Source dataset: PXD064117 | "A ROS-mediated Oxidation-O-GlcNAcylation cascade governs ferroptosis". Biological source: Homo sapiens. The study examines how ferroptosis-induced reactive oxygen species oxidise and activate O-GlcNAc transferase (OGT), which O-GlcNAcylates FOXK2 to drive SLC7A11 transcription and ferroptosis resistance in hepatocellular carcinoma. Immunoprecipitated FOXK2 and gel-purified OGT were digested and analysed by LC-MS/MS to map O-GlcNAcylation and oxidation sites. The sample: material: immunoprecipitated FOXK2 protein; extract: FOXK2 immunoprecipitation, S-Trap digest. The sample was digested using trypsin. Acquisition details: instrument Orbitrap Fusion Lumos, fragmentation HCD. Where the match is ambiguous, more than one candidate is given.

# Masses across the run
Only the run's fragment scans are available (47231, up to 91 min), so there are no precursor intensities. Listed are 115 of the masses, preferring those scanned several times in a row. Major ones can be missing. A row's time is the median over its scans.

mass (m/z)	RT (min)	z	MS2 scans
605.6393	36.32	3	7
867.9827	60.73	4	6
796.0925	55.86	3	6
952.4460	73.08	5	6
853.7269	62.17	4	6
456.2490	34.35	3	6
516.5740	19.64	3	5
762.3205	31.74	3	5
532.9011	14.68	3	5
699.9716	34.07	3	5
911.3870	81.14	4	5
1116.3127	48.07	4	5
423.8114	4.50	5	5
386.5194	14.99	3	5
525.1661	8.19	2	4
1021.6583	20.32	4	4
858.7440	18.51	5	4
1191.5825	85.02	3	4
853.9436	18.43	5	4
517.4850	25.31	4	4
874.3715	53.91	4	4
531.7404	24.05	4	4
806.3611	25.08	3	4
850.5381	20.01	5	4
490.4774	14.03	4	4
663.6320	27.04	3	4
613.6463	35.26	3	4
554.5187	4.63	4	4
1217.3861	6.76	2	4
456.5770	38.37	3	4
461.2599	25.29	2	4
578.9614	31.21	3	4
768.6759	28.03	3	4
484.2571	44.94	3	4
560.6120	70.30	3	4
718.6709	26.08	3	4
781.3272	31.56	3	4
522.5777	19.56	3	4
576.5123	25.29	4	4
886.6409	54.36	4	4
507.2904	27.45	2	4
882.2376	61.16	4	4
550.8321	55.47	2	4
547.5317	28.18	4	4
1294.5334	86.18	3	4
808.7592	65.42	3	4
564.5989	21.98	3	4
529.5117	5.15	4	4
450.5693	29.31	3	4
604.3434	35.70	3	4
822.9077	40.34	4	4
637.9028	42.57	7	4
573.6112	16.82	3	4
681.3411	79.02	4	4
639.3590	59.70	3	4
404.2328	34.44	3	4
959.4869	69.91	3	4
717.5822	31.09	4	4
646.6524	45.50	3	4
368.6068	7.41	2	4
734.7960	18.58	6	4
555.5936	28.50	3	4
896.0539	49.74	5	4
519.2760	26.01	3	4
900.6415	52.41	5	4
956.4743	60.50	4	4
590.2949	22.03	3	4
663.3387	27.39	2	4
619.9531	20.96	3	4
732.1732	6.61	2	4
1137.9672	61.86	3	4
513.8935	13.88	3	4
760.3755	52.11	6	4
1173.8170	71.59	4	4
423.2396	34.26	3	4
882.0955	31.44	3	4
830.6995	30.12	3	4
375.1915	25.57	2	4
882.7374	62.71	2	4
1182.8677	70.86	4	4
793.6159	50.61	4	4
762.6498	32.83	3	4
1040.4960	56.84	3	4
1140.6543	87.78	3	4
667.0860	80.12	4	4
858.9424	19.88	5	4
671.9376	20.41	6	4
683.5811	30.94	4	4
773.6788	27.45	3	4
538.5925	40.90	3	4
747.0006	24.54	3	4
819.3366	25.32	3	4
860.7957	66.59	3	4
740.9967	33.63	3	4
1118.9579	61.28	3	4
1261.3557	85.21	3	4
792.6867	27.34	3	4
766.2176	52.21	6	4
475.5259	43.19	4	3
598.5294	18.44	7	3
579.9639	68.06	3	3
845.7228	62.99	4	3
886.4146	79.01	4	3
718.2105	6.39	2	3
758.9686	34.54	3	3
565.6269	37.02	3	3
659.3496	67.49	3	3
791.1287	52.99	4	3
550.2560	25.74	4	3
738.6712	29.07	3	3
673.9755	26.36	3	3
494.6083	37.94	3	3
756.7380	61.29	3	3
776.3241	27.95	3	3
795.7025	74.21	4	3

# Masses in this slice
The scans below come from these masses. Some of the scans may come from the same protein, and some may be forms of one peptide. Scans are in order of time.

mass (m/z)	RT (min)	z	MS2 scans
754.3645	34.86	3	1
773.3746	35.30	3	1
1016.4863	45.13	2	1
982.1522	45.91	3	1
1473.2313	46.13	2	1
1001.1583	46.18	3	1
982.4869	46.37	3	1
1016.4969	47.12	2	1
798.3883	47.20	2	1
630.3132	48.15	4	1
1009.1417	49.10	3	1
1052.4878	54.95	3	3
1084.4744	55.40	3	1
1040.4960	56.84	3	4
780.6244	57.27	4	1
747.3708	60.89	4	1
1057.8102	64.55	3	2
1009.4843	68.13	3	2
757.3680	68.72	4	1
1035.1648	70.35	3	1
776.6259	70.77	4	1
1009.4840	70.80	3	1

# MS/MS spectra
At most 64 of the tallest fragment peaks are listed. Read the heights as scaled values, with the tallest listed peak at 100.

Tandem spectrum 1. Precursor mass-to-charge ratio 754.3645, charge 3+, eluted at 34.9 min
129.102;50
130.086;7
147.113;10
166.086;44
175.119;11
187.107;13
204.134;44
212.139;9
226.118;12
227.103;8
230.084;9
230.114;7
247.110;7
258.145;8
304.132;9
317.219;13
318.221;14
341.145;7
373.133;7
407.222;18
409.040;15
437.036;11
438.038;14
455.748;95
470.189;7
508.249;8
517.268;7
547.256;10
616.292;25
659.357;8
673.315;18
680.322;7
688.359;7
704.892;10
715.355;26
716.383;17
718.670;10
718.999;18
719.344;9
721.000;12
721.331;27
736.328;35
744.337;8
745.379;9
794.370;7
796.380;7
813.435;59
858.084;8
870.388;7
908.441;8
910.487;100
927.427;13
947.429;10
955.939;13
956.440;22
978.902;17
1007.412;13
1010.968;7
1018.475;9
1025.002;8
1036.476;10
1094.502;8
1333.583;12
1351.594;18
Ranking:
  AGTPPAGGGAGGGGAGGGGSPPGGWAVAR	strong
Labelled peaks:
175.119: y1
226.118: internal-PAG
230.114: b3
407.222: y8²⁺
455.748: y9²⁺
659.357: y6
716.383: y7
719.344: b10-H2O
794.370: b11
813.435: y8
910.487: y9
947.429: b14-H2O
1018.475: b15-H2O
1036.476: b15
1333.583: b20-H2O
1351.594: b20

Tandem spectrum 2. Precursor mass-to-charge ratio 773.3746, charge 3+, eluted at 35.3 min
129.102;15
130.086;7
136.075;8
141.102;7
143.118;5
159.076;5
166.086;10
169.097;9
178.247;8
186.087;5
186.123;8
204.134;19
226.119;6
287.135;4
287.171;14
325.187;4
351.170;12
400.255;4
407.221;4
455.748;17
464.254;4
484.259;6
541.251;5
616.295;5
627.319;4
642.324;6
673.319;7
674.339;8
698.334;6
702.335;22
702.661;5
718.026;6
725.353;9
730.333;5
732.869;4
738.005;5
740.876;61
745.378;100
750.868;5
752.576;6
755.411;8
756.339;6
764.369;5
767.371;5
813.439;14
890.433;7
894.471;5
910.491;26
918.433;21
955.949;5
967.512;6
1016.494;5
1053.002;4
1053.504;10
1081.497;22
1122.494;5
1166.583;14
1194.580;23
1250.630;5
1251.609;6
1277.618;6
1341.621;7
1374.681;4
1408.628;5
Against scan 1, this peptide measures about 57.03 Da heavier. Shared peaks include scan 1's y8, y8²⁺, y9 and y9²⁺. Shifted by that mass: that scan's b20 to 1408.628 (b21 here).
Ranking:
  GAGTPPAGGGAGGGGAGGGGSPPGGWAVAR	weak
Labelled peaks:
186.087: b3
287.135: b4
407.221: y8²⁺
455.748: y9²⁺
725.353: y18-H2O²⁺
767.371: p-H2O³⁺
813.439: y8
910.491: y9
1016.494: y26²⁺
1408.628: b21

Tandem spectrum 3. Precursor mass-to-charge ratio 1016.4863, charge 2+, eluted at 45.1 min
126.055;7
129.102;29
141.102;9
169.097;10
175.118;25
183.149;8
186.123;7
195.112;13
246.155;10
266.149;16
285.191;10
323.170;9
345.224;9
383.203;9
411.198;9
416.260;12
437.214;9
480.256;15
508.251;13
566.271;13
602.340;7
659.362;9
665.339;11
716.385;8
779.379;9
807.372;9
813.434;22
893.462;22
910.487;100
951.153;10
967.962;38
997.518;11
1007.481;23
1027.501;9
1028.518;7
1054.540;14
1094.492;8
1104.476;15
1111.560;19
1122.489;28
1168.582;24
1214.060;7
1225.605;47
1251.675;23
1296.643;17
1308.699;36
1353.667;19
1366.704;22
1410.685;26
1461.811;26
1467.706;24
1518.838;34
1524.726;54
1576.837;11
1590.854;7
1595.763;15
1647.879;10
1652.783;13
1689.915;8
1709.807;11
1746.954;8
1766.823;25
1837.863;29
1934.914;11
Compared with scan 1, the neutral mass is about 229.11 Da lighter. The peaks in common include scan 1's y1, y6, y7, y8 and y9. Moved by the same mass: scan 1's b15 to 807.372 (b12 here), b20 to 1122.489 (b17 here).
Ranking:
  PPAGGGAGGGGAGGGGSPPGGWAVAR	very strong
Labelled peaks:
141.102: internal-PA-CO
169.097: internal-PA
175.118: y1
195.112: b2
246.155: y2
266.149: b3
323.170: b4
345.224: y3
411.198: internal-PAGGGA
416.260: y4
437.214: b6
480.256: a7
508.251: b7
566.271: internal-PPGGWA
602.340: y5
659.362: y6
716.385: y7
779.379: a12
807.372: b12
813.434: y8
893.462: y9-NH3
910.487: y9
967.962: y25²⁺
997.518: y10
1007.481: p-H2O²⁺
1054.540: y11
1094.492: a17
1104.476: b17-H2O
1111.560: y12
1122.489: b17
1168.582: y13
1225.605: y14
1296.643: y15
1353.667: y16
1410.685: y17
1467.706: y18
1524.726: y19
1595.763: y20
1652.783: y21
1709.807: y22
1766.823: y23
1837.863: y24
1934.914: y25

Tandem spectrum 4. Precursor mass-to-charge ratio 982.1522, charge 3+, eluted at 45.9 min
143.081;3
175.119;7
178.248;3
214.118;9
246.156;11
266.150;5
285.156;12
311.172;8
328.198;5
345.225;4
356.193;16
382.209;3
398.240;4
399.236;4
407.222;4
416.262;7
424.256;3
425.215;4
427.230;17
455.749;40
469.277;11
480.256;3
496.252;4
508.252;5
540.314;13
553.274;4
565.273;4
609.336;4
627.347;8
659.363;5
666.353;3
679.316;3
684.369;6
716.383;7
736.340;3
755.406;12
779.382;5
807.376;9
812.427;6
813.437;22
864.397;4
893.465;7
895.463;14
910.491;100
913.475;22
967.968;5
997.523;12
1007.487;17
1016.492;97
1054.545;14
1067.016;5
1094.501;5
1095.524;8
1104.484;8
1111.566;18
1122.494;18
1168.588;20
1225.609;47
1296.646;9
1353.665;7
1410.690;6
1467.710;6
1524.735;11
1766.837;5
Compared with scan 1, the neutral mass is about 683.36 Da heavier. Recurring here: scan 1's y1, y6, y7, y8, y8²⁺, y9 and y9²⁺. Shifted by that mass: that scan's b3 to 913.475 (b12 here).
Ranking:
  AAAAAALSGAGTPPAGGGAGGGGAGGGGSPPGGWAVAR	very strong
Labelled peaks:
143.081: b2
175.119: y1
214.118: b3
246.156: y2
266.150: internal-PPA
285.156: b4
328.198: y3-NH3
345.225: y3
356.193: b5
399.236: y4-NH3
407.222: y8²⁺
416.262: y4
427.230: b6
455.749: y9²⁺
540.314: b7
609.336: b8-H2O
627.347: b8
659.363: y6
666.353: b9-H2O
684.369: b9
716.383: y7
755.406: b10
812.427: b11
813.437: y8
893.465: y9-NH3
895.463: b12-H2O
910.491: y9
913.475: b12
967.968: y25²⁺
997.523: y10
1007.487: y26-H2O²⁺
1016.492: y26²⁺
1054.545: y11
1067.016: y27²⁺
1095.524: y28²⁺
1111.566: y12
1168.588: y13
1225.609: y14
1296.646: y15
1353.665: y16
1410.690: y17
1467.710: y18
1524.735: y19
1766.837: y23

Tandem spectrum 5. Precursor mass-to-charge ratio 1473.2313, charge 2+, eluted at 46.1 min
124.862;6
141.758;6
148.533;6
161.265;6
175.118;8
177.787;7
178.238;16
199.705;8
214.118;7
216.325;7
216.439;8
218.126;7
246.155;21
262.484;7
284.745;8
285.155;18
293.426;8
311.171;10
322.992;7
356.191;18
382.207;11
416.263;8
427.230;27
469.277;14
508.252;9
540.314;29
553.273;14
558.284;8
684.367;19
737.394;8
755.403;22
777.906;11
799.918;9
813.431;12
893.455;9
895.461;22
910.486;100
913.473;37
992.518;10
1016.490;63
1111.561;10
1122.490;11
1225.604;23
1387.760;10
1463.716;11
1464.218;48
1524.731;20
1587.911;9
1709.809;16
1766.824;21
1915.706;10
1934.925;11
Ranking:
  AAAAAALSGAGTPPAGGGAGGGGAGGGGSPPGGWAVAR with an M+1 precursor	very strong
Labelled peaks:
175.118: y1
214.118: b3
246.155: y2
285.155: b4
356.191: b5
416.263: y4
427.230: b6
540.314: b7
684.367: b9
737.394: b10-H2O
755.403: b10
813.431: y8
893.455: y9-NH3
895.461: b12-H2O
910.486: y9
913.473: b12
992.518: b13-H2O
1016.490: y26²⁺
1111.561: y12
1225.604: y14
1463.716: p-H2O²⁺
1464.218: p-NH3²⁺
1524.731: y19
1709.809: y22
1766.824: y23
1934.925: y25

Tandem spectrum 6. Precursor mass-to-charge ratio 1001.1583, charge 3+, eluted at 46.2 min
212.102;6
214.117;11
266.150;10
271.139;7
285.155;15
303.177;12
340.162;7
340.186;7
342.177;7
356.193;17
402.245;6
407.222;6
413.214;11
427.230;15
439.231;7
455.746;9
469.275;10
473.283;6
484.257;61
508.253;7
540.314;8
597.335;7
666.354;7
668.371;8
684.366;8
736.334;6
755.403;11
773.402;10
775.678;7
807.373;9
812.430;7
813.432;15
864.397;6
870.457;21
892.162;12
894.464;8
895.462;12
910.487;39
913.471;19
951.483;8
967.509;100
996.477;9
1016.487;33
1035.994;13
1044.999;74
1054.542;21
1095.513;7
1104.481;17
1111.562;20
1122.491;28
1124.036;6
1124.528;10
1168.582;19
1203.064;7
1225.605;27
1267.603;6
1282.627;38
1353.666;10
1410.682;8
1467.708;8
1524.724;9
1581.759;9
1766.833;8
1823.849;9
Ranking: unknown

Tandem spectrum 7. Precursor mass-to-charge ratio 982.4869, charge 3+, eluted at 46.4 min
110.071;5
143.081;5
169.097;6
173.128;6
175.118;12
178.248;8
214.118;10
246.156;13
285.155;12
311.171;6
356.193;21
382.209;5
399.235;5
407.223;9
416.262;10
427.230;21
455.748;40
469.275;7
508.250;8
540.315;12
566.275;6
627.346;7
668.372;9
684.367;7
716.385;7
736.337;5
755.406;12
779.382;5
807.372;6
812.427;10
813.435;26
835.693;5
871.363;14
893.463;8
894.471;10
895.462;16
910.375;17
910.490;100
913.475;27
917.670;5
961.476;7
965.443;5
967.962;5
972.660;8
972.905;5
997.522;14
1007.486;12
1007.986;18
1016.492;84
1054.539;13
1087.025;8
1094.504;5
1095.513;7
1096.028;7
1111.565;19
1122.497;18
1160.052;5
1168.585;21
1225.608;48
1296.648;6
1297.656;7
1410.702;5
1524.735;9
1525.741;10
Ranking:
  AAAAAALSGAGTPPAGGGAGGGGAGGGGSPPGGWAVAR with an M+1 precursor	very strong
Labelled peaks:
143.081: b2
169.097: internal-PA
175.118: y1
214.118: b3
246.156: y2
285.155: b4
356.193: b5
399.235: y4-NH3
407.223: y8²⁺
416.262: y4
427.230: b6
455.748: y9²⁺
540.315: b7
566.275: internal-PPGGWA
627.346: b8
684.367: b9
716.385: y7
755.406: b10
812.427: b11
813.435: y8
893.463: y9-NH3
894.471: y9-NH3 13C
895.462: b12-H2O
910.490: y9
913.475: b12
967.962: y25²⁺
997.522: y10
1007.486: y26-H2O²⁺
1007.986: y26-NH3²⁺
1016.492: y26²⁺
1054.539: y11
1111.565: y12
1168.585: y13
1225.608: y14
1296.648: y15
1297.656: y15 13C
1524.735: y19
1525.741: y19 13C

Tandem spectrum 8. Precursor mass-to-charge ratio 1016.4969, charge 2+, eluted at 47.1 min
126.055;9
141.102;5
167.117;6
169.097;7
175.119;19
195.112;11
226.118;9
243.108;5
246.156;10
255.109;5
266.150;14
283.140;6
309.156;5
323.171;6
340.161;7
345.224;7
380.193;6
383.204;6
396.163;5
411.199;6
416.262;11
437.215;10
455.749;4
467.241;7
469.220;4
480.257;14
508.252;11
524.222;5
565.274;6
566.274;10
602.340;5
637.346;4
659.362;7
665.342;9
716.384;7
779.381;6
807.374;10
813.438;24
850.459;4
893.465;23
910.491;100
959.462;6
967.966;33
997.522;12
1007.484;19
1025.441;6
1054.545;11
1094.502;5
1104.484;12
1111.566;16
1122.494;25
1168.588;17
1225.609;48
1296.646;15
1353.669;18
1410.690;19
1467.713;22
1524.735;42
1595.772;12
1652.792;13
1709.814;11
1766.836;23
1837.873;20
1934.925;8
The same precursor as scan 3, but 2 min later. The peaks in common include that scan's y19, y20, y21, y22, y23, y24, y25 and y25²⁺.
Ranking:
  PPAGGGAGGGGAGGGGSPPGGWAVAR	strong
Labelled peaks:
141.102: internal-PA-CO
167.117: a2
169.097: internal-PA
175.119: y1
195.112: b2
226.118: internal-PAG
243.108: internal-AGGG
246.156: y2
266.150: b3
283.140: internal-PAGG
309.156: internal-PPGG
323.171: b4
340.161: internal-PAGGG
345.224: y3
380.193: b5
411.199: internal-PAGGGA
416.262: y4
437.215: b6
469.220: internal-PGGWA
480.257: a7
508.252: b7
565.274: b8
566.274: internal-PPGGWA
602.340: y5
659.362: y6
716.384: y7
779.381: a12
807.374: b12
813.438: y8
893.465: y9-NH3
910.491: y9
967.966: y25²⁺
997.522: y10
1007.484: p-H2O²⁺
1054.545: y11
1094.502: a17
1104.484: b17-H2O
1111.566: y12
1122.494: b17
1168.588: y13
1225.609: y14
1296.646: y15
1353.669: y16
1410.690: y17
1467.713: y18
1524.735: y19
1595.772: y20
1652.792: y21
1709.814: y22
1766.836: y23
1837.873: y24
1934.925: y25

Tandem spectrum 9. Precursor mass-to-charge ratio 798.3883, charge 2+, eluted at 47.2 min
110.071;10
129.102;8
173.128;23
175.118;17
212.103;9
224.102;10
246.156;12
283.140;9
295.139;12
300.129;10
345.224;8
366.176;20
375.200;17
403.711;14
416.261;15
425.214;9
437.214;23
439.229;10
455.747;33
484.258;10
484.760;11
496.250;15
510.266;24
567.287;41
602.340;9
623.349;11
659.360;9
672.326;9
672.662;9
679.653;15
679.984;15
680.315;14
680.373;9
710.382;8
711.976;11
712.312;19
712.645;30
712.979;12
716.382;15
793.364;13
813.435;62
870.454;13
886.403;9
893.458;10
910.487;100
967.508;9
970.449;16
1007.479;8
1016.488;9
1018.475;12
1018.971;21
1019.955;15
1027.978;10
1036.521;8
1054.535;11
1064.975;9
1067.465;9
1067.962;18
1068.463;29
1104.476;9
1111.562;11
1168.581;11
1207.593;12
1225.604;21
Compared with scan 3, the neutral mass is about 436.20 Da lighter. The peaks in common include that scan's y6, y7, y8, y9, y11, y12, y13 and y14.
Ranking:
  AGGGGAGGGGSPPGGWAVAR	very strong
Labelled peaks:
175.118: y1
212.103: internal-PGG
246.156: y2
300.129: b5
345.224: y3
416.261: y4
602.340: y5
659.360: y6
716.382: y7
813.435: y8
893.458: y9-NH3
910.487: y9
1036.521: y11-H2O
1054.535: y11
1111.562: y12
1168.581: y13
1207.593: y14-H2O
1225.604: y14

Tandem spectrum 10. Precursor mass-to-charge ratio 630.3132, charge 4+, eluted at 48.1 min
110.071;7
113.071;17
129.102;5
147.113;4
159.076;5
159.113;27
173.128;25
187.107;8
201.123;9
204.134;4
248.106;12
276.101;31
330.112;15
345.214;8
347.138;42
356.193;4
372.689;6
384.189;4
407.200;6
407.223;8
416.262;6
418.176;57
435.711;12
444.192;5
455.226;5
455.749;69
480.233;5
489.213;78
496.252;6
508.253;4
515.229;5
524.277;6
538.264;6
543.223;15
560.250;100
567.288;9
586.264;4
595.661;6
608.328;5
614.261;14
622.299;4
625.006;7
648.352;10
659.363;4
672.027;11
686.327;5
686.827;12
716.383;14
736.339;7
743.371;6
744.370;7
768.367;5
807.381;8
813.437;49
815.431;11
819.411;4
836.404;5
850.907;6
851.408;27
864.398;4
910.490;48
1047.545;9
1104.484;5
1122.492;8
Compared with scan 1, this peptide measures about 257.15 Da heavier. Shared peaks include that scan's y6, y7, y8, y8²⁺, y9 and y9²⁺.
Ranking:
  LSGAGTPPAGGGAGGGGAGGGGSPPGGWAVAR	weak
Labelled peaks:
173.128: a2
201.123: b2
407.223: y8²⁺
416.262: y4
455.749: y9²⁺
659.363: y6
716.383: y7
813.437: y8
910.490: y9

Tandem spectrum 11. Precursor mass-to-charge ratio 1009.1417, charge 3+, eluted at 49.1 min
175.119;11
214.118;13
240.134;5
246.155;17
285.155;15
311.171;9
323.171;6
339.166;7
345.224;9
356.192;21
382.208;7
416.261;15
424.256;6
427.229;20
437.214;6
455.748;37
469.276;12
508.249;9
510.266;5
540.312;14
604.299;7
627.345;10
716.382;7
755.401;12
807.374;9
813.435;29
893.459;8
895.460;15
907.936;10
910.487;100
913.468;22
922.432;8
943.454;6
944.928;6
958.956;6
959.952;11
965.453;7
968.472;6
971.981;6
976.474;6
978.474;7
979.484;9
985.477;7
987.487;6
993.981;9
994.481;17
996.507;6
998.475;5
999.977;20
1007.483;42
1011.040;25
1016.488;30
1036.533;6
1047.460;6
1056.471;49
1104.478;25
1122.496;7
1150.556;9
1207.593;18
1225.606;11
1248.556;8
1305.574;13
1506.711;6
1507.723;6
Ranking:
  AAAAAALSGAGTPPAGGGAGGGGAGGGGS(ph)PPGGWAVAR with an M+1 precursor	very strong
Labelled peaks:
175.119: y1
214.118: b3
246.155: y2
285.155: b4
323.171: internal-PPAG
345.224: y3
356.192: b5
416.261: y4
427.229: b6
437.214: internal-PPAGGG
455.748: y9²⁺
540.312: b7
604.299: y14-H3PO4²⁺
627.345: b8
716.382: y7
755.401: b10
813.435: y8
893.459: y9-NH3
895.460: b12-H2O
910.487: y9
913.468: b12
958.956: y25-H3PO4²⁺
1007.483: y26-H3PO4²⁺
1036.533: y11-H3PO4
1047.460: y26-H2O²⁺
1056.471: y26²⁺
1207.593: y14-H3PO4
1248.556: y13
1305.574: y14
1506.711: y19-H3PO4
1507.723: y19-H3PO4 13C

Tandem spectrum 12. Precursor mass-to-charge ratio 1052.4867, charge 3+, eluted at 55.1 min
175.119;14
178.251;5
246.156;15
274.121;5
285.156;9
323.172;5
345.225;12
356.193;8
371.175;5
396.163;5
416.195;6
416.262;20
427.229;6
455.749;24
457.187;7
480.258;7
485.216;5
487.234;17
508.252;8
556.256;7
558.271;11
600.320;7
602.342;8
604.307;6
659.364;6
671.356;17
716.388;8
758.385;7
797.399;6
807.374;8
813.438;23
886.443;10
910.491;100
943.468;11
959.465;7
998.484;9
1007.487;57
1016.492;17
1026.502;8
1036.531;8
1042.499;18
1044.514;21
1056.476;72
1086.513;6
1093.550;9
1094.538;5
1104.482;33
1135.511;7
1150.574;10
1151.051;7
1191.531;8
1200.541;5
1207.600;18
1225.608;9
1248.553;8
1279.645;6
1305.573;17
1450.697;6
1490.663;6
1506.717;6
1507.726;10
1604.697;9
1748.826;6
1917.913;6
Against scan 4, this peptide measures about 211.00 Da heavier. The peaks in common include that scan's y2, y3, y4, y6, y7, y8, y9 and y9²⁺.
Ranking:
  MAAAAAALSGAGTPPAGGGAGGGGAGGGGS(ph)PPGGWAVAR	very strong
Labelled peaks:
175.119: y1
246.156: y2
274.121: b3
285.156: internal-AAAA
323.172: internal-PPAG
345.225: y3
416.195: b5
416.262: y4
455.749: y9²⁺
487.234: b6
558.271: b7
602.342: y5
604.307: y14-H3PO4²⁺
659.364: y6
671.356: b8
716.388: y7
758.385: b9
797.399: b10-H2O
813.438: y8
886.443: b11
910.491: y9
943.468: b12
1007.487: y26-H3PO4²⁺
1026.502: b13-H2O
1036.531: y11-H3PO4
1044.514: b13
1056.476: y26²⁺
1086.513: y28-H3PO4²⁺
1093.550: y12-H3PO4
1135.511: y28²⁺
1150.574: y13-H3PO4
1191.531: y12
1207.600: y14-H3PO4
1248.553: y13
1305.573: y14
1490.663: y17
1506.717: y19-H3PO4
1507.726: y19-H3PO4 13C
1604.697: y19
1748.826: y23-H3PO4

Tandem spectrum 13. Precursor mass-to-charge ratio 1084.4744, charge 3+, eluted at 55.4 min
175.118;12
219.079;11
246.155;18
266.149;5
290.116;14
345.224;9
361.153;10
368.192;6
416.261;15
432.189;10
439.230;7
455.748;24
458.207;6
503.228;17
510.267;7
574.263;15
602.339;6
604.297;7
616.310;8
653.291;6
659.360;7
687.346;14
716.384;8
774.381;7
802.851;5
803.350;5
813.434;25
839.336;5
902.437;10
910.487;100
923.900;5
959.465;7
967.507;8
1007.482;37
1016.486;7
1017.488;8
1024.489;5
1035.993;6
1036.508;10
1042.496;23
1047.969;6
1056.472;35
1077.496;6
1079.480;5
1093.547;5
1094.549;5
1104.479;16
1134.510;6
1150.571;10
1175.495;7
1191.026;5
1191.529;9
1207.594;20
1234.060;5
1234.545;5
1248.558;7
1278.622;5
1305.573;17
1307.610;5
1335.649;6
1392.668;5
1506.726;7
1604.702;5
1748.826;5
Compared with scan 12, this peptide measures about 95.96 Da heavier. The peaks in common include that scan's y8, y9, y9²⁺, y12, y13, y14, y19 and y26²⁺.
Ranking:
  M(ox)AAAAAALSGAGT(ph)PPAGGGAGGGGAGGGGS(ph)PPGGWAVAR	very strong
Labelled peaks:
175.118: y1
219.079: b2
246.155: y2
266.149: internal-PPA
290.116: b3
345.224: y3
361.153: b4
368.192: b5-CH4SO
416.261: y4
432.189: b5
439.230: b6-CH4SO
455.748: y9²⁺
503.228: b6
510.267: b7-CH4SO
574.263: b7
602.339: y5
604.297: y14-H3PO4²⁺
653.291: y14²⁺
659.360: y6
687.346: b8
716.384: y7
774.381: b9
802.851: y19²⁺
803.350: y19²⁺ 13C
813.434: y8
902.437: b11
910.487: y9
923.900: y23²⁺
959.465: b12
1007.482: y26-H3PO4²⁺
1042.496: b13-H3PO4
1056.472: y26²⁺
1077.496: y10
1093.547: y12-H3PO4
1094.549: y12-H3PO4 13C
1134.510: y11
1150.571: y13-H3PO4
1175.495: y28²⁺
1191.529: y12
1207.594: y14-H3PO4
1248.558: y13
1278.622: y15-H3PO4
1305.573: y14
1335.649: y16-H3PO4
1392.668: y17-H3PO4
1506.726: y19-H3PO4
1604.702: y19
1748.826: y23-H3PO4

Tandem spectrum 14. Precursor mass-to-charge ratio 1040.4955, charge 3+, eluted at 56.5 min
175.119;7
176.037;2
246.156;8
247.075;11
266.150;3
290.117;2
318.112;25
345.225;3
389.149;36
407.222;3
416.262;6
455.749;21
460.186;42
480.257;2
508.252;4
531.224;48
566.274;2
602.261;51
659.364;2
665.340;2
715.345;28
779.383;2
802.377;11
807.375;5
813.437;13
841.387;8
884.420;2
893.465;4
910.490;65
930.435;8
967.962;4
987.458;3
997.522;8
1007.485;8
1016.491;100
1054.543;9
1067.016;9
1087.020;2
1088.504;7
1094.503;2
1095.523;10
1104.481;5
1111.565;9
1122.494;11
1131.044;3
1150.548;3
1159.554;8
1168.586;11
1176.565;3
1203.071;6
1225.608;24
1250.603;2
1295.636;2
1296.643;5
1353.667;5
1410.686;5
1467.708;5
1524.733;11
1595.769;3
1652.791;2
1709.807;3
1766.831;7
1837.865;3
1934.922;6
Compared with scan 13, the neutral mass is about 131.94 Da lighter. The peaks in common include that scan's y1, y2, y3, y4, y6, y8, y9 and y9²⁺.
Ranking:
  (fo)-M(ox)AAAAAALSGAGTPPAGGGAGGGGAGGGGSPPGGWAVAR	strong
Labelled peaks:
175.119: y1
176.037: b1
246.156: y2
247.075: b2
266.150: internal-PPA
290.117: a3
318.112: b3
345.225: y3
389.149: b4
407.222: y8²⁺
416.262: y4
455.749: y9²⁺
460.186: b5
531.224: b6
566.274: internal-PPGGWA
602.261: b7
659.364: y6
715.345: b8
802.377: b9
813.437: y8
841.387: b10-H2O
893.465: y9-NH3
910.490: y9
930.435: b11
967.962: y25²⁺
987.458: b12
997.522: y10
1007.485: y26-H2O²⁺
1016.491: y26²⁺
1054.543: y11
1067.016: y27²⁺
1087.020: y28-NH3²⁺
1088.504: b13
1095.523: y28²⁺
1111.565: y12
1131.044: y29²⁺
1150.548: y30-H2O²⁺
1159.554: y30²⁺
1168.586: y13
1203.071: y31²⁺
1225.608: y14
1250.603: y32-H2O²⁺
1296.643: y15
1837.865: y24
1934.922: y25

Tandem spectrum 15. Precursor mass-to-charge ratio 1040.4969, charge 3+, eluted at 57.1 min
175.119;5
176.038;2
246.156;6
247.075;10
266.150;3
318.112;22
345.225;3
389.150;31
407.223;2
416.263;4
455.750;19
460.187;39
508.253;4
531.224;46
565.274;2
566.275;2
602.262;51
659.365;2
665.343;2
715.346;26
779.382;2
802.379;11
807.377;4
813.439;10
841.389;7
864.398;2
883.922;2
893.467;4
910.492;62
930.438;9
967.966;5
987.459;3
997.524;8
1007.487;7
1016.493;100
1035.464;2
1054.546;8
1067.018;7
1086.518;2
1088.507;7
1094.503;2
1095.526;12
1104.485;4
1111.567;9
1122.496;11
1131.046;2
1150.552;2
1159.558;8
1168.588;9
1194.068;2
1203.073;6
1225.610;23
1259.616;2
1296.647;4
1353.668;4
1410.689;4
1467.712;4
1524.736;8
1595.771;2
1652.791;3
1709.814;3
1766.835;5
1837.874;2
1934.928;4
Same precursor as scan 14. Recurring here: that scan's y25, y25²⁺, y26²⁺, y27²⁺, y28²⁺, y29²⁺, y30²⁺ and y31²⁺.
Ranking:
  (fo)-M(ox)AAAAAALSGAGTPPAGGGAGGGGAGGGGSPPGGWAVAR	strong
Labelled peaks:
175.119: y1
176.038: b1
246.156: y2
247.075: b2
266.150: internal-PPA
318.112: b3
345.225: y3
389.150: b4
407.223: y8²⁺
416.263: y4
455.750: y9²⁺
460.187: b5
531.224: b6
566.275: internal-PPGGWA
602.262: b7
659.365: y6
715.346: b8
802.379: b9
813.439: y8
841.389: b10-H2O
883.922: y23²⁺
893.467: y9-NH3
910.492: y9
930.438: b11
967.966: y25²⁺
987.459: b12
997.524: y10
1007.487: y26-H2O²⁺
1016.493: y26²⁺
1054.546: y11
1067.018: y27²⁺
1086.518: y28-H2O²⁺
1088.507: b13
1095.526: y28²⁺
1111.567: y12
1131.046: y29²⁺
1150.552: y30-H2O²⁺
1159.558: y30²⁺
1168.588: y13
1194.068: y31-H2O²⁺
1203.073: y31²⁺
1225.610: y14
1259.616: y32²⁺
1296.647: y15
1837.874: y24
1934.928: y25

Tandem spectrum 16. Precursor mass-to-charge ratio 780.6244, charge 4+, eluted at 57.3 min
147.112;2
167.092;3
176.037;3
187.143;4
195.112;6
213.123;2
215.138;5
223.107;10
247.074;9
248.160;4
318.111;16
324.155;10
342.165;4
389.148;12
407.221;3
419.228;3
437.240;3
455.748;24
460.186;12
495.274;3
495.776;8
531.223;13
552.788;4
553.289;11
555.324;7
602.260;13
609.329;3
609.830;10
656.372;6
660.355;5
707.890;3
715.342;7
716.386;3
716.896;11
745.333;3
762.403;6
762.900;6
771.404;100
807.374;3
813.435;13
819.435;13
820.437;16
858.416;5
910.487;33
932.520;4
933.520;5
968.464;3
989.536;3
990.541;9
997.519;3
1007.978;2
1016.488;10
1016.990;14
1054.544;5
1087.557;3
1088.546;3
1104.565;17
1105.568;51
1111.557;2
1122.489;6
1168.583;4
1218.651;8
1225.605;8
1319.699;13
Ranking:
  (fo)-M(ox)AAAAAALSGAGTPPAGGGAGGGGAGGGGSPPGGWAVAR	weak
Labelled peaks:
176.037: b1
247.074: b2
318.111: b3
389.148: b4
407.221: y8²⁺
455.748: y9²⁺
460.186: b5
531.223: b6
602.260: b7
715.342: b8
716.386: y7
813.435: y8
910.487: y9
997.519: y10
1007.978: y26-NH3²⁺
1016.488: y26²⁺
1016.990: y26²⁺ 13C
1054.544: y11
1111.557: y12
1168.583: y13
1225.605: y14

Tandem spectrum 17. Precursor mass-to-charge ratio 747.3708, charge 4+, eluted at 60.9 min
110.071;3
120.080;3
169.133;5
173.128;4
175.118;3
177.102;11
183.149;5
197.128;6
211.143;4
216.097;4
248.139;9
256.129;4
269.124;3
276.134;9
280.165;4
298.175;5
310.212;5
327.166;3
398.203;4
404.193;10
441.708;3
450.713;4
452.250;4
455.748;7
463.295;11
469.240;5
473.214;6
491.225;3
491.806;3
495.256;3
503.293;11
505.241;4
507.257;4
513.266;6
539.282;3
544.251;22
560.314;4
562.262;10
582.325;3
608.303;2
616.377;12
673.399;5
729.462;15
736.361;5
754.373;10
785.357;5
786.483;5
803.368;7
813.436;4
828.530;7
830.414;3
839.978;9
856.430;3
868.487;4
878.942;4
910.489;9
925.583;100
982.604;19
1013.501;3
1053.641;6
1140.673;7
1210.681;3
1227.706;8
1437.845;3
Ranking:
  (ac)-AAAAAALSGAGTPPAGGGAGGGGAGGGGSPPGGWAVAR	weak
Labelled peaks:
175.118: y1
256.129: b3
327.166: b4
398.203: b5
455.748: y9²⁺
469.240: b6
582.325: b7
813.436: y8
910.489: y9

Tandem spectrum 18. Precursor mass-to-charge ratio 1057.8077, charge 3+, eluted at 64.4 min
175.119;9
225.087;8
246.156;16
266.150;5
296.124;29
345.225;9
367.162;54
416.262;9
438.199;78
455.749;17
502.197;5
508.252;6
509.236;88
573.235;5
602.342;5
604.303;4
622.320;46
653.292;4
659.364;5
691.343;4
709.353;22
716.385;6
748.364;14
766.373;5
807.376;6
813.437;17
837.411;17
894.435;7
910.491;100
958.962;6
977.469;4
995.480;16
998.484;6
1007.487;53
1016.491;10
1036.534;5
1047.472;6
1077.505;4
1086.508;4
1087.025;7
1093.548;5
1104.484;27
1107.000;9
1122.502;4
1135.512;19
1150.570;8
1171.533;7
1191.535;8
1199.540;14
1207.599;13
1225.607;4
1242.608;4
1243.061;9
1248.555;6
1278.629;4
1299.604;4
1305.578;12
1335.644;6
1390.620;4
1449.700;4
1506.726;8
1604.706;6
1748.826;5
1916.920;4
Against scan 13, this peptide measures about 80.00 Da lighter. The peaks in common include that scan's y8, y9, y9²⁺, y12, y13, y14, y14²⁺ and y19. Moved by the same mass, divided by the ion's charge: scan 13's y28²⁺ to 1135.512.
Ranking:
  M(ox)AAAAAALSGAGTPPAGGGAGGGGAGGGGS(ph)PPGGWAVAR	strong
Labelled peaks:
175.119: y1
246.156: y2
266.150: internal-PPA
345.225: y3
416.262: y4
455.749: y9²⁺
602.342: y5
604.303: y14-H3PO4²⁺
653.292: y14²⁺
659.364: y6
716.385: y7
813.437: y8
910.491: y9
958.962: y25-H3PO4²⁺
1007.487: y26-H3PO4²⁺
1036.534: y11-H3PO4
1047.472: y26-H2O²⁺
1093.548: y12-H3PO4
1107.000: y27²⁺
1135.512: y28²⁺
1150.570: y13-H3PO4
1191.535: y12
1199.540: y30²⁺
1207.599: y14-H3PO4
1243.061: y31²⁺
1248.555: y13
1278.629: y15-H3PO4
1299.604: y32²⁺
1305.578: y14
1449.700: y18-H3PO4
1506.726: y19-H3PO4
1604.706: y19
1748.826: y23-H3PO4
1916.920: y25-H3PO4

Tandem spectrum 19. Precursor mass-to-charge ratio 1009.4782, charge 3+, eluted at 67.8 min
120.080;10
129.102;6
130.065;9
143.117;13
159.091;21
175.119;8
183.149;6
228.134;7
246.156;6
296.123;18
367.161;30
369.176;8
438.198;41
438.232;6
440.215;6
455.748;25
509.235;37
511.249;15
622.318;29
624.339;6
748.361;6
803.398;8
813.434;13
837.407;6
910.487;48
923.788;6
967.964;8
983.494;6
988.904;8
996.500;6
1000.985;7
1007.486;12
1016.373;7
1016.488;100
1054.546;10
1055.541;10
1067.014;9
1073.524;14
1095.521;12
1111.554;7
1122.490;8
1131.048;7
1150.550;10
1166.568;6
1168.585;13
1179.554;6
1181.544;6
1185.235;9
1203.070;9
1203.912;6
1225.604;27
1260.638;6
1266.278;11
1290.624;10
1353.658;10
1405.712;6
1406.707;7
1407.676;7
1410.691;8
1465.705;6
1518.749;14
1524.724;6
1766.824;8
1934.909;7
Ranking:
  AAAAAALS(ph)GAGTPPAGGGAGGGGAGGGGSPPGGWAVAR with an M+2 precursor	strong
Labelled peaks:
159.091: immonium W
175.119: y1
246.156: y2
455.748: y9²⁺
813.434: y8
910.487: y9
967.964: y25²⁺
1007.486: y26-H2O²⁺
1016.488: y26²⁺
1054.546: y11
1055.541: y11 13C
1067.014: y27²⁺
1095.521: y28²⁺
1111.554: y12
1131.048: y29²⁺
1150.550: y30-H2O²⁺
1168.585: y13
1225.604: y14
1353.658: y16
1410.691: y17
1524.724: y19
1766.824: y23
1934.909: y25

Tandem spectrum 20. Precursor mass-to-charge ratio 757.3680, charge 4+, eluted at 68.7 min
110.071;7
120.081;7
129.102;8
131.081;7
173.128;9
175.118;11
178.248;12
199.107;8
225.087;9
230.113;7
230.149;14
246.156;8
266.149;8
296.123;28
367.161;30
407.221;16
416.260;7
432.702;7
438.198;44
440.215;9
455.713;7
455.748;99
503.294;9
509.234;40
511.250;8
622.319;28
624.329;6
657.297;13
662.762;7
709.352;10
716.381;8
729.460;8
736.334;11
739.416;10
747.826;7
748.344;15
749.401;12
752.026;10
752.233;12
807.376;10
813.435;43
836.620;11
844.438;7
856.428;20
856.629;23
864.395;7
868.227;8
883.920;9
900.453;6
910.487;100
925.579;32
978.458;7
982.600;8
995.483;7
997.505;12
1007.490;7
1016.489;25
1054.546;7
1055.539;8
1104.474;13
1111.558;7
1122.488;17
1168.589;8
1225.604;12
Ranking:
  AAAAAALSGAGT(ph)PPAGGGAGGGGAGGGGSPPGGWAVAR with an M+2 precursor	weak
  AAAAAALS(ph)GAGTPPAGGGAGGGGAGGGGSPPGGWAVAR with an M+2 precursor	weak
Labelled peaks (best match):
175.118: y1
246.156: y2
266.149: internal-PPA
407.221: y8²⁺
416.260: y4
455.748: y9²⁺
716.381: y7
813.435: y8
883.920: y23²⁺
910.487: y9
1007.490: y26-H2O²⁺
1016.489: y26²⁺
1054.546: y11
1111.558: y12
1168.589: y13
1225.604: y14

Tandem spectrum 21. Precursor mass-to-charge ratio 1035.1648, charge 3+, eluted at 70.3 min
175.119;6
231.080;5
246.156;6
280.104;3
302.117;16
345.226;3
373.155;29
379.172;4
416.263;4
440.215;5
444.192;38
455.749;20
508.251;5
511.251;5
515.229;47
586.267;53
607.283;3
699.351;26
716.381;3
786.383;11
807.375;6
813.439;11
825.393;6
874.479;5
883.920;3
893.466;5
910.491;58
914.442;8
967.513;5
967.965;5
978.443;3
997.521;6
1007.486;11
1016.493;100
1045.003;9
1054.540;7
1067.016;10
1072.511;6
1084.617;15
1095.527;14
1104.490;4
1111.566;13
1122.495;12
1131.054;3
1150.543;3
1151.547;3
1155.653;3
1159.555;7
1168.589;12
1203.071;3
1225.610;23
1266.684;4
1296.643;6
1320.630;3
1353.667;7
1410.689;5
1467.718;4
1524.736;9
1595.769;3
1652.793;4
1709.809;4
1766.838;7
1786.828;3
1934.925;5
Compared with scan 14, the neutral mass is about 15.99 Da lighter. Recurring here: that scan's y25, y25²⁺, y26²⁺, y27²⁺, y28²⁺, y29²⁺, y30²⁺ and y31²⁺. Shifted by that mass: scan 14's b2 to 231.080, b3 to 302.117, b4 to 373.155, b5 to 444.192, b6 to 515.229.
Ranking:
  (fo)-MAAAAAALSGAGTPPAGGGAGGGGAGGGGSPPGGWAVAR	strong
Labelled peaks:
175.119: y1
231.080: b2
246.156: y2
302.117: b3
345.226: y3
373.155: b4
416.263: y4
444.192: b5
455.749: y9²⁺
515.229: b6
586.267: b7
699.351: b8
716.381: y7
786.383: b9
813.439: y8
825.393: b10-H2O
883.920: y23²⁺
893.466: y9-NH3
910.491: y9
914.442: b11
967.965: y25²⁺
997.521: y10
1007.486: y26-H2O²⁺
1016.493: y26²⁺
1054.540: y11
1067.016: y27²⁺
1072.511: b13
1095.527: y28²⁺
1111.566: y12
1131.054: y29²⁺
1150.543: y30-H2O²⁺
1151.547: b14-H2O
1159.555: y30²⁺
1168.589: y13
1203.071: y31²⁺
1225.610: y14
1296.643: y15
1353.667: y16
1410.689: y17
1467.718: y18
1524.736: y19
1595.769: y20
1652.793: y21
1709.809: y22
1766.838: y23
1934.925: y25

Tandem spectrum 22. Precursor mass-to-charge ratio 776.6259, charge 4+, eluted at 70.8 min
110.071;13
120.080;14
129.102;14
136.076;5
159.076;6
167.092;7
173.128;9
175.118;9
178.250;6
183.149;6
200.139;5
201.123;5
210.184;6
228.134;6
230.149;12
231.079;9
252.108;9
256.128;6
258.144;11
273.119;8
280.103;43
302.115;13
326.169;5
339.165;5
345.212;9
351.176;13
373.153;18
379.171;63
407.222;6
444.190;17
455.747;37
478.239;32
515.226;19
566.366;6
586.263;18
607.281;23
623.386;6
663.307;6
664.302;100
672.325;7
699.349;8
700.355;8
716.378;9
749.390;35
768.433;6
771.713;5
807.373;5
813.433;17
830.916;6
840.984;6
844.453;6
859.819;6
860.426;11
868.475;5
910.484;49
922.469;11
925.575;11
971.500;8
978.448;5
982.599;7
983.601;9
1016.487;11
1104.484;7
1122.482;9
Ranking:
  (fo)-MAAAAAALSGAGTPPAGGGAGGGGAGGGGSPPGGWAVAR	weak
Labelled peaks:
175.118: y1
231.079: b2
256.128: internal-GTP
258.144: internal-LSG
273.119: internal-SGAG
302.115: b3
339.165: internal-GSPP
373.153: b4
407.222: y8²⁺
444.190: b5
455.747: y9²⁺
515.226: b6
586.263: b7
699.349: b8
716.378: y7
813.433: y8
910.484: y9
1016.487: y26²⁺

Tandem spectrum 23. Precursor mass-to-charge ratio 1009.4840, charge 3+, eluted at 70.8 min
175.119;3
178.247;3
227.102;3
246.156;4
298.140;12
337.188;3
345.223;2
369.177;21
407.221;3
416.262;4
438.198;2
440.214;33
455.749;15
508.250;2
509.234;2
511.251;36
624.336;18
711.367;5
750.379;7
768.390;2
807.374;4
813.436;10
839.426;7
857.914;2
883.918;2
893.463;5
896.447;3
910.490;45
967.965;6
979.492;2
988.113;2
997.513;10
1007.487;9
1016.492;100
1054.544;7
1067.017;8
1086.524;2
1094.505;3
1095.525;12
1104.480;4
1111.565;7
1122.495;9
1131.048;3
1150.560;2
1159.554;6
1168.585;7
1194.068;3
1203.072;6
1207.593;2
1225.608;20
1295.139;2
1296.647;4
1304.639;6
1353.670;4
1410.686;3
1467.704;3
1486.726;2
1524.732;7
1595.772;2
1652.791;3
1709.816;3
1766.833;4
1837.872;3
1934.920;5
Ranking:
  AAAAAALS(ph)GAGTPPAGGGAGGGGAGGGGSPPGGWAVAR with an M+2 precursor	strong
Labelled peaks:
175.119: y1
246.156: y2
345.223: y3
407.221: y8²⁺
416.262: y4
455.749: y9²⁺
813.436: y8
883.918: y23²⁺
893.463: y9-NH3
910.490: y9
967.965: y25²⁺
997.513: y10
1007.487: y26-H2O²⁺
1016.492: y26²⁺
1054.544: y11
1067.017: y27²⁺
1086.524: y28-H2O²⁺
1095.525: y28²⁺
1111.565: y12
1131.048: y29²⁺
1159.554: y30²⁺
1168.585: y13
1194.068: y31-H3PO4²⁺
1207.593: y14-H2O
1225.608: y14
1296.647: y15
1353.670: y16
1410.686: y17
1467.704: y18
1524.732: y19
1595.772: y20
1652.791: y21
1709.816: y22
1766.833: y23
1837.872: y24
1934.920: y25

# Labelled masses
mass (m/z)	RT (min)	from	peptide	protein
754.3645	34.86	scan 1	AGTPPAGGGAGGGGAGGGGSPPGGWAVAR	FOXK2
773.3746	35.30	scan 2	GAGTPPAGGGAGGGGAGGGGSPPGGWAVAR (uncertain)	FOXK2, if the peptide is right
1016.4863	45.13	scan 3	PPAGGGAGGGGAGGGGSPPGGWAVAR	FOXK2
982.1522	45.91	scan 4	AAAAAALSGAGTPPAGGGAGGGGAGGGGSPPGGWAVAR	FOXK2
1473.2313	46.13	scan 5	AAAAAALSGAGTPPAGGGAGGGGAGGGGSPPGGWAVAR with an M+1 precursor	FOXK2
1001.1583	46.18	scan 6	not assigned	-
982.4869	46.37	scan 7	AAAAAALSGAGTPPAGGGAGGGGAGGGGSPPGGWAVAR with an M+1 precursor	FOXK2
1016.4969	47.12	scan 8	PPAGGGAGGGGAGGGGSPPGGWAVAR	FOXK2
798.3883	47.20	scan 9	AGGGGAGGGGSPPGGWAVAR	FOXK2
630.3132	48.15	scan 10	LSGAGTPPAGGGAGGGGAGGGGSPPGGWAVAR (uncertain)	FOXK2, if the peptide is right
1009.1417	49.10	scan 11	AAAAAALSGAGTPPAGGGAGGGGAGGGGS(ph)PPGGWAVAR with an M+1 precursor	FOXK2
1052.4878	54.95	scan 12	MAAAAAALSGAGTPPAGGGAGGGGAGGGGS(ph)PPGGWAVAR	FOXK2
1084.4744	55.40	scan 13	M(ox)AAAAAALSGAGT(ph)PPAGGGAGGGGAGGGGS(ph)PPGGWAVAR	FOXK2
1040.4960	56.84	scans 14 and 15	(fo)-M(ox)AAAAAALSGAGTPPAGGGAGGGGAGGGGSPPGGWAVAR	FOXK2
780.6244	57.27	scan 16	(fo)-M(ox)AAAAAALSGAGTPPAGGGAGGGGAGGGGSPPGGWAVAR (only a guess)	FOXK2, if the peptide is right
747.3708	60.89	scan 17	(ac)-AAAAAALSGAGTPPAGGGAGGGGAGGGGSPPGGWAVAR (only a guess)	FOXK2, if the peptide is right
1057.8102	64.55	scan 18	M(ox)AAAAAALSGAGTPPAGGGAGGGGAGGGGS(ph)PPGGWAVAR	FOXK2
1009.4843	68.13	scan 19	AAAAAALS(ph)GAGTPPAGGGAGGGGAGGGGSPPGGWAVAR with an M+2 precursor	FOXK2
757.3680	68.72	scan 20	AAAAAALSGAGT(ph)PPAGGGAGGGGAGGGGSPPGGWAVAR with an M+2 precursor (site uncertain)	FOXK2
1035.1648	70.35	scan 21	(fo)-MAAAAAALSGAGTPPAGGGAGGGGAGGGGSPPGGWAVAR	FOXK2
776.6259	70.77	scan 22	(fo)-MAAAAAALSGAGTPPAGGGAGGGGAGGGGSPPGGWAVAR (only a guess)	FOXK2, if the peptide is right
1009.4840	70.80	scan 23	AAAAAALS(ph)GAGTPPAGGGAGGGGAGGGGSPPGGWAVAR with an M+2 precursor	FOXK2

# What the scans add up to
- Scans 1, 3, 4, 5, 7, 8, 9, 11, 12, 13, 14, 15, 18, 19, 20, 21 and 23: 5 peptides of Forkhead box protein K2 (FOXK2, Q01167). These scans cover residues 1-39 of its 660 residues. Scans 2, 10, 16, 17 and 22 may belong here too.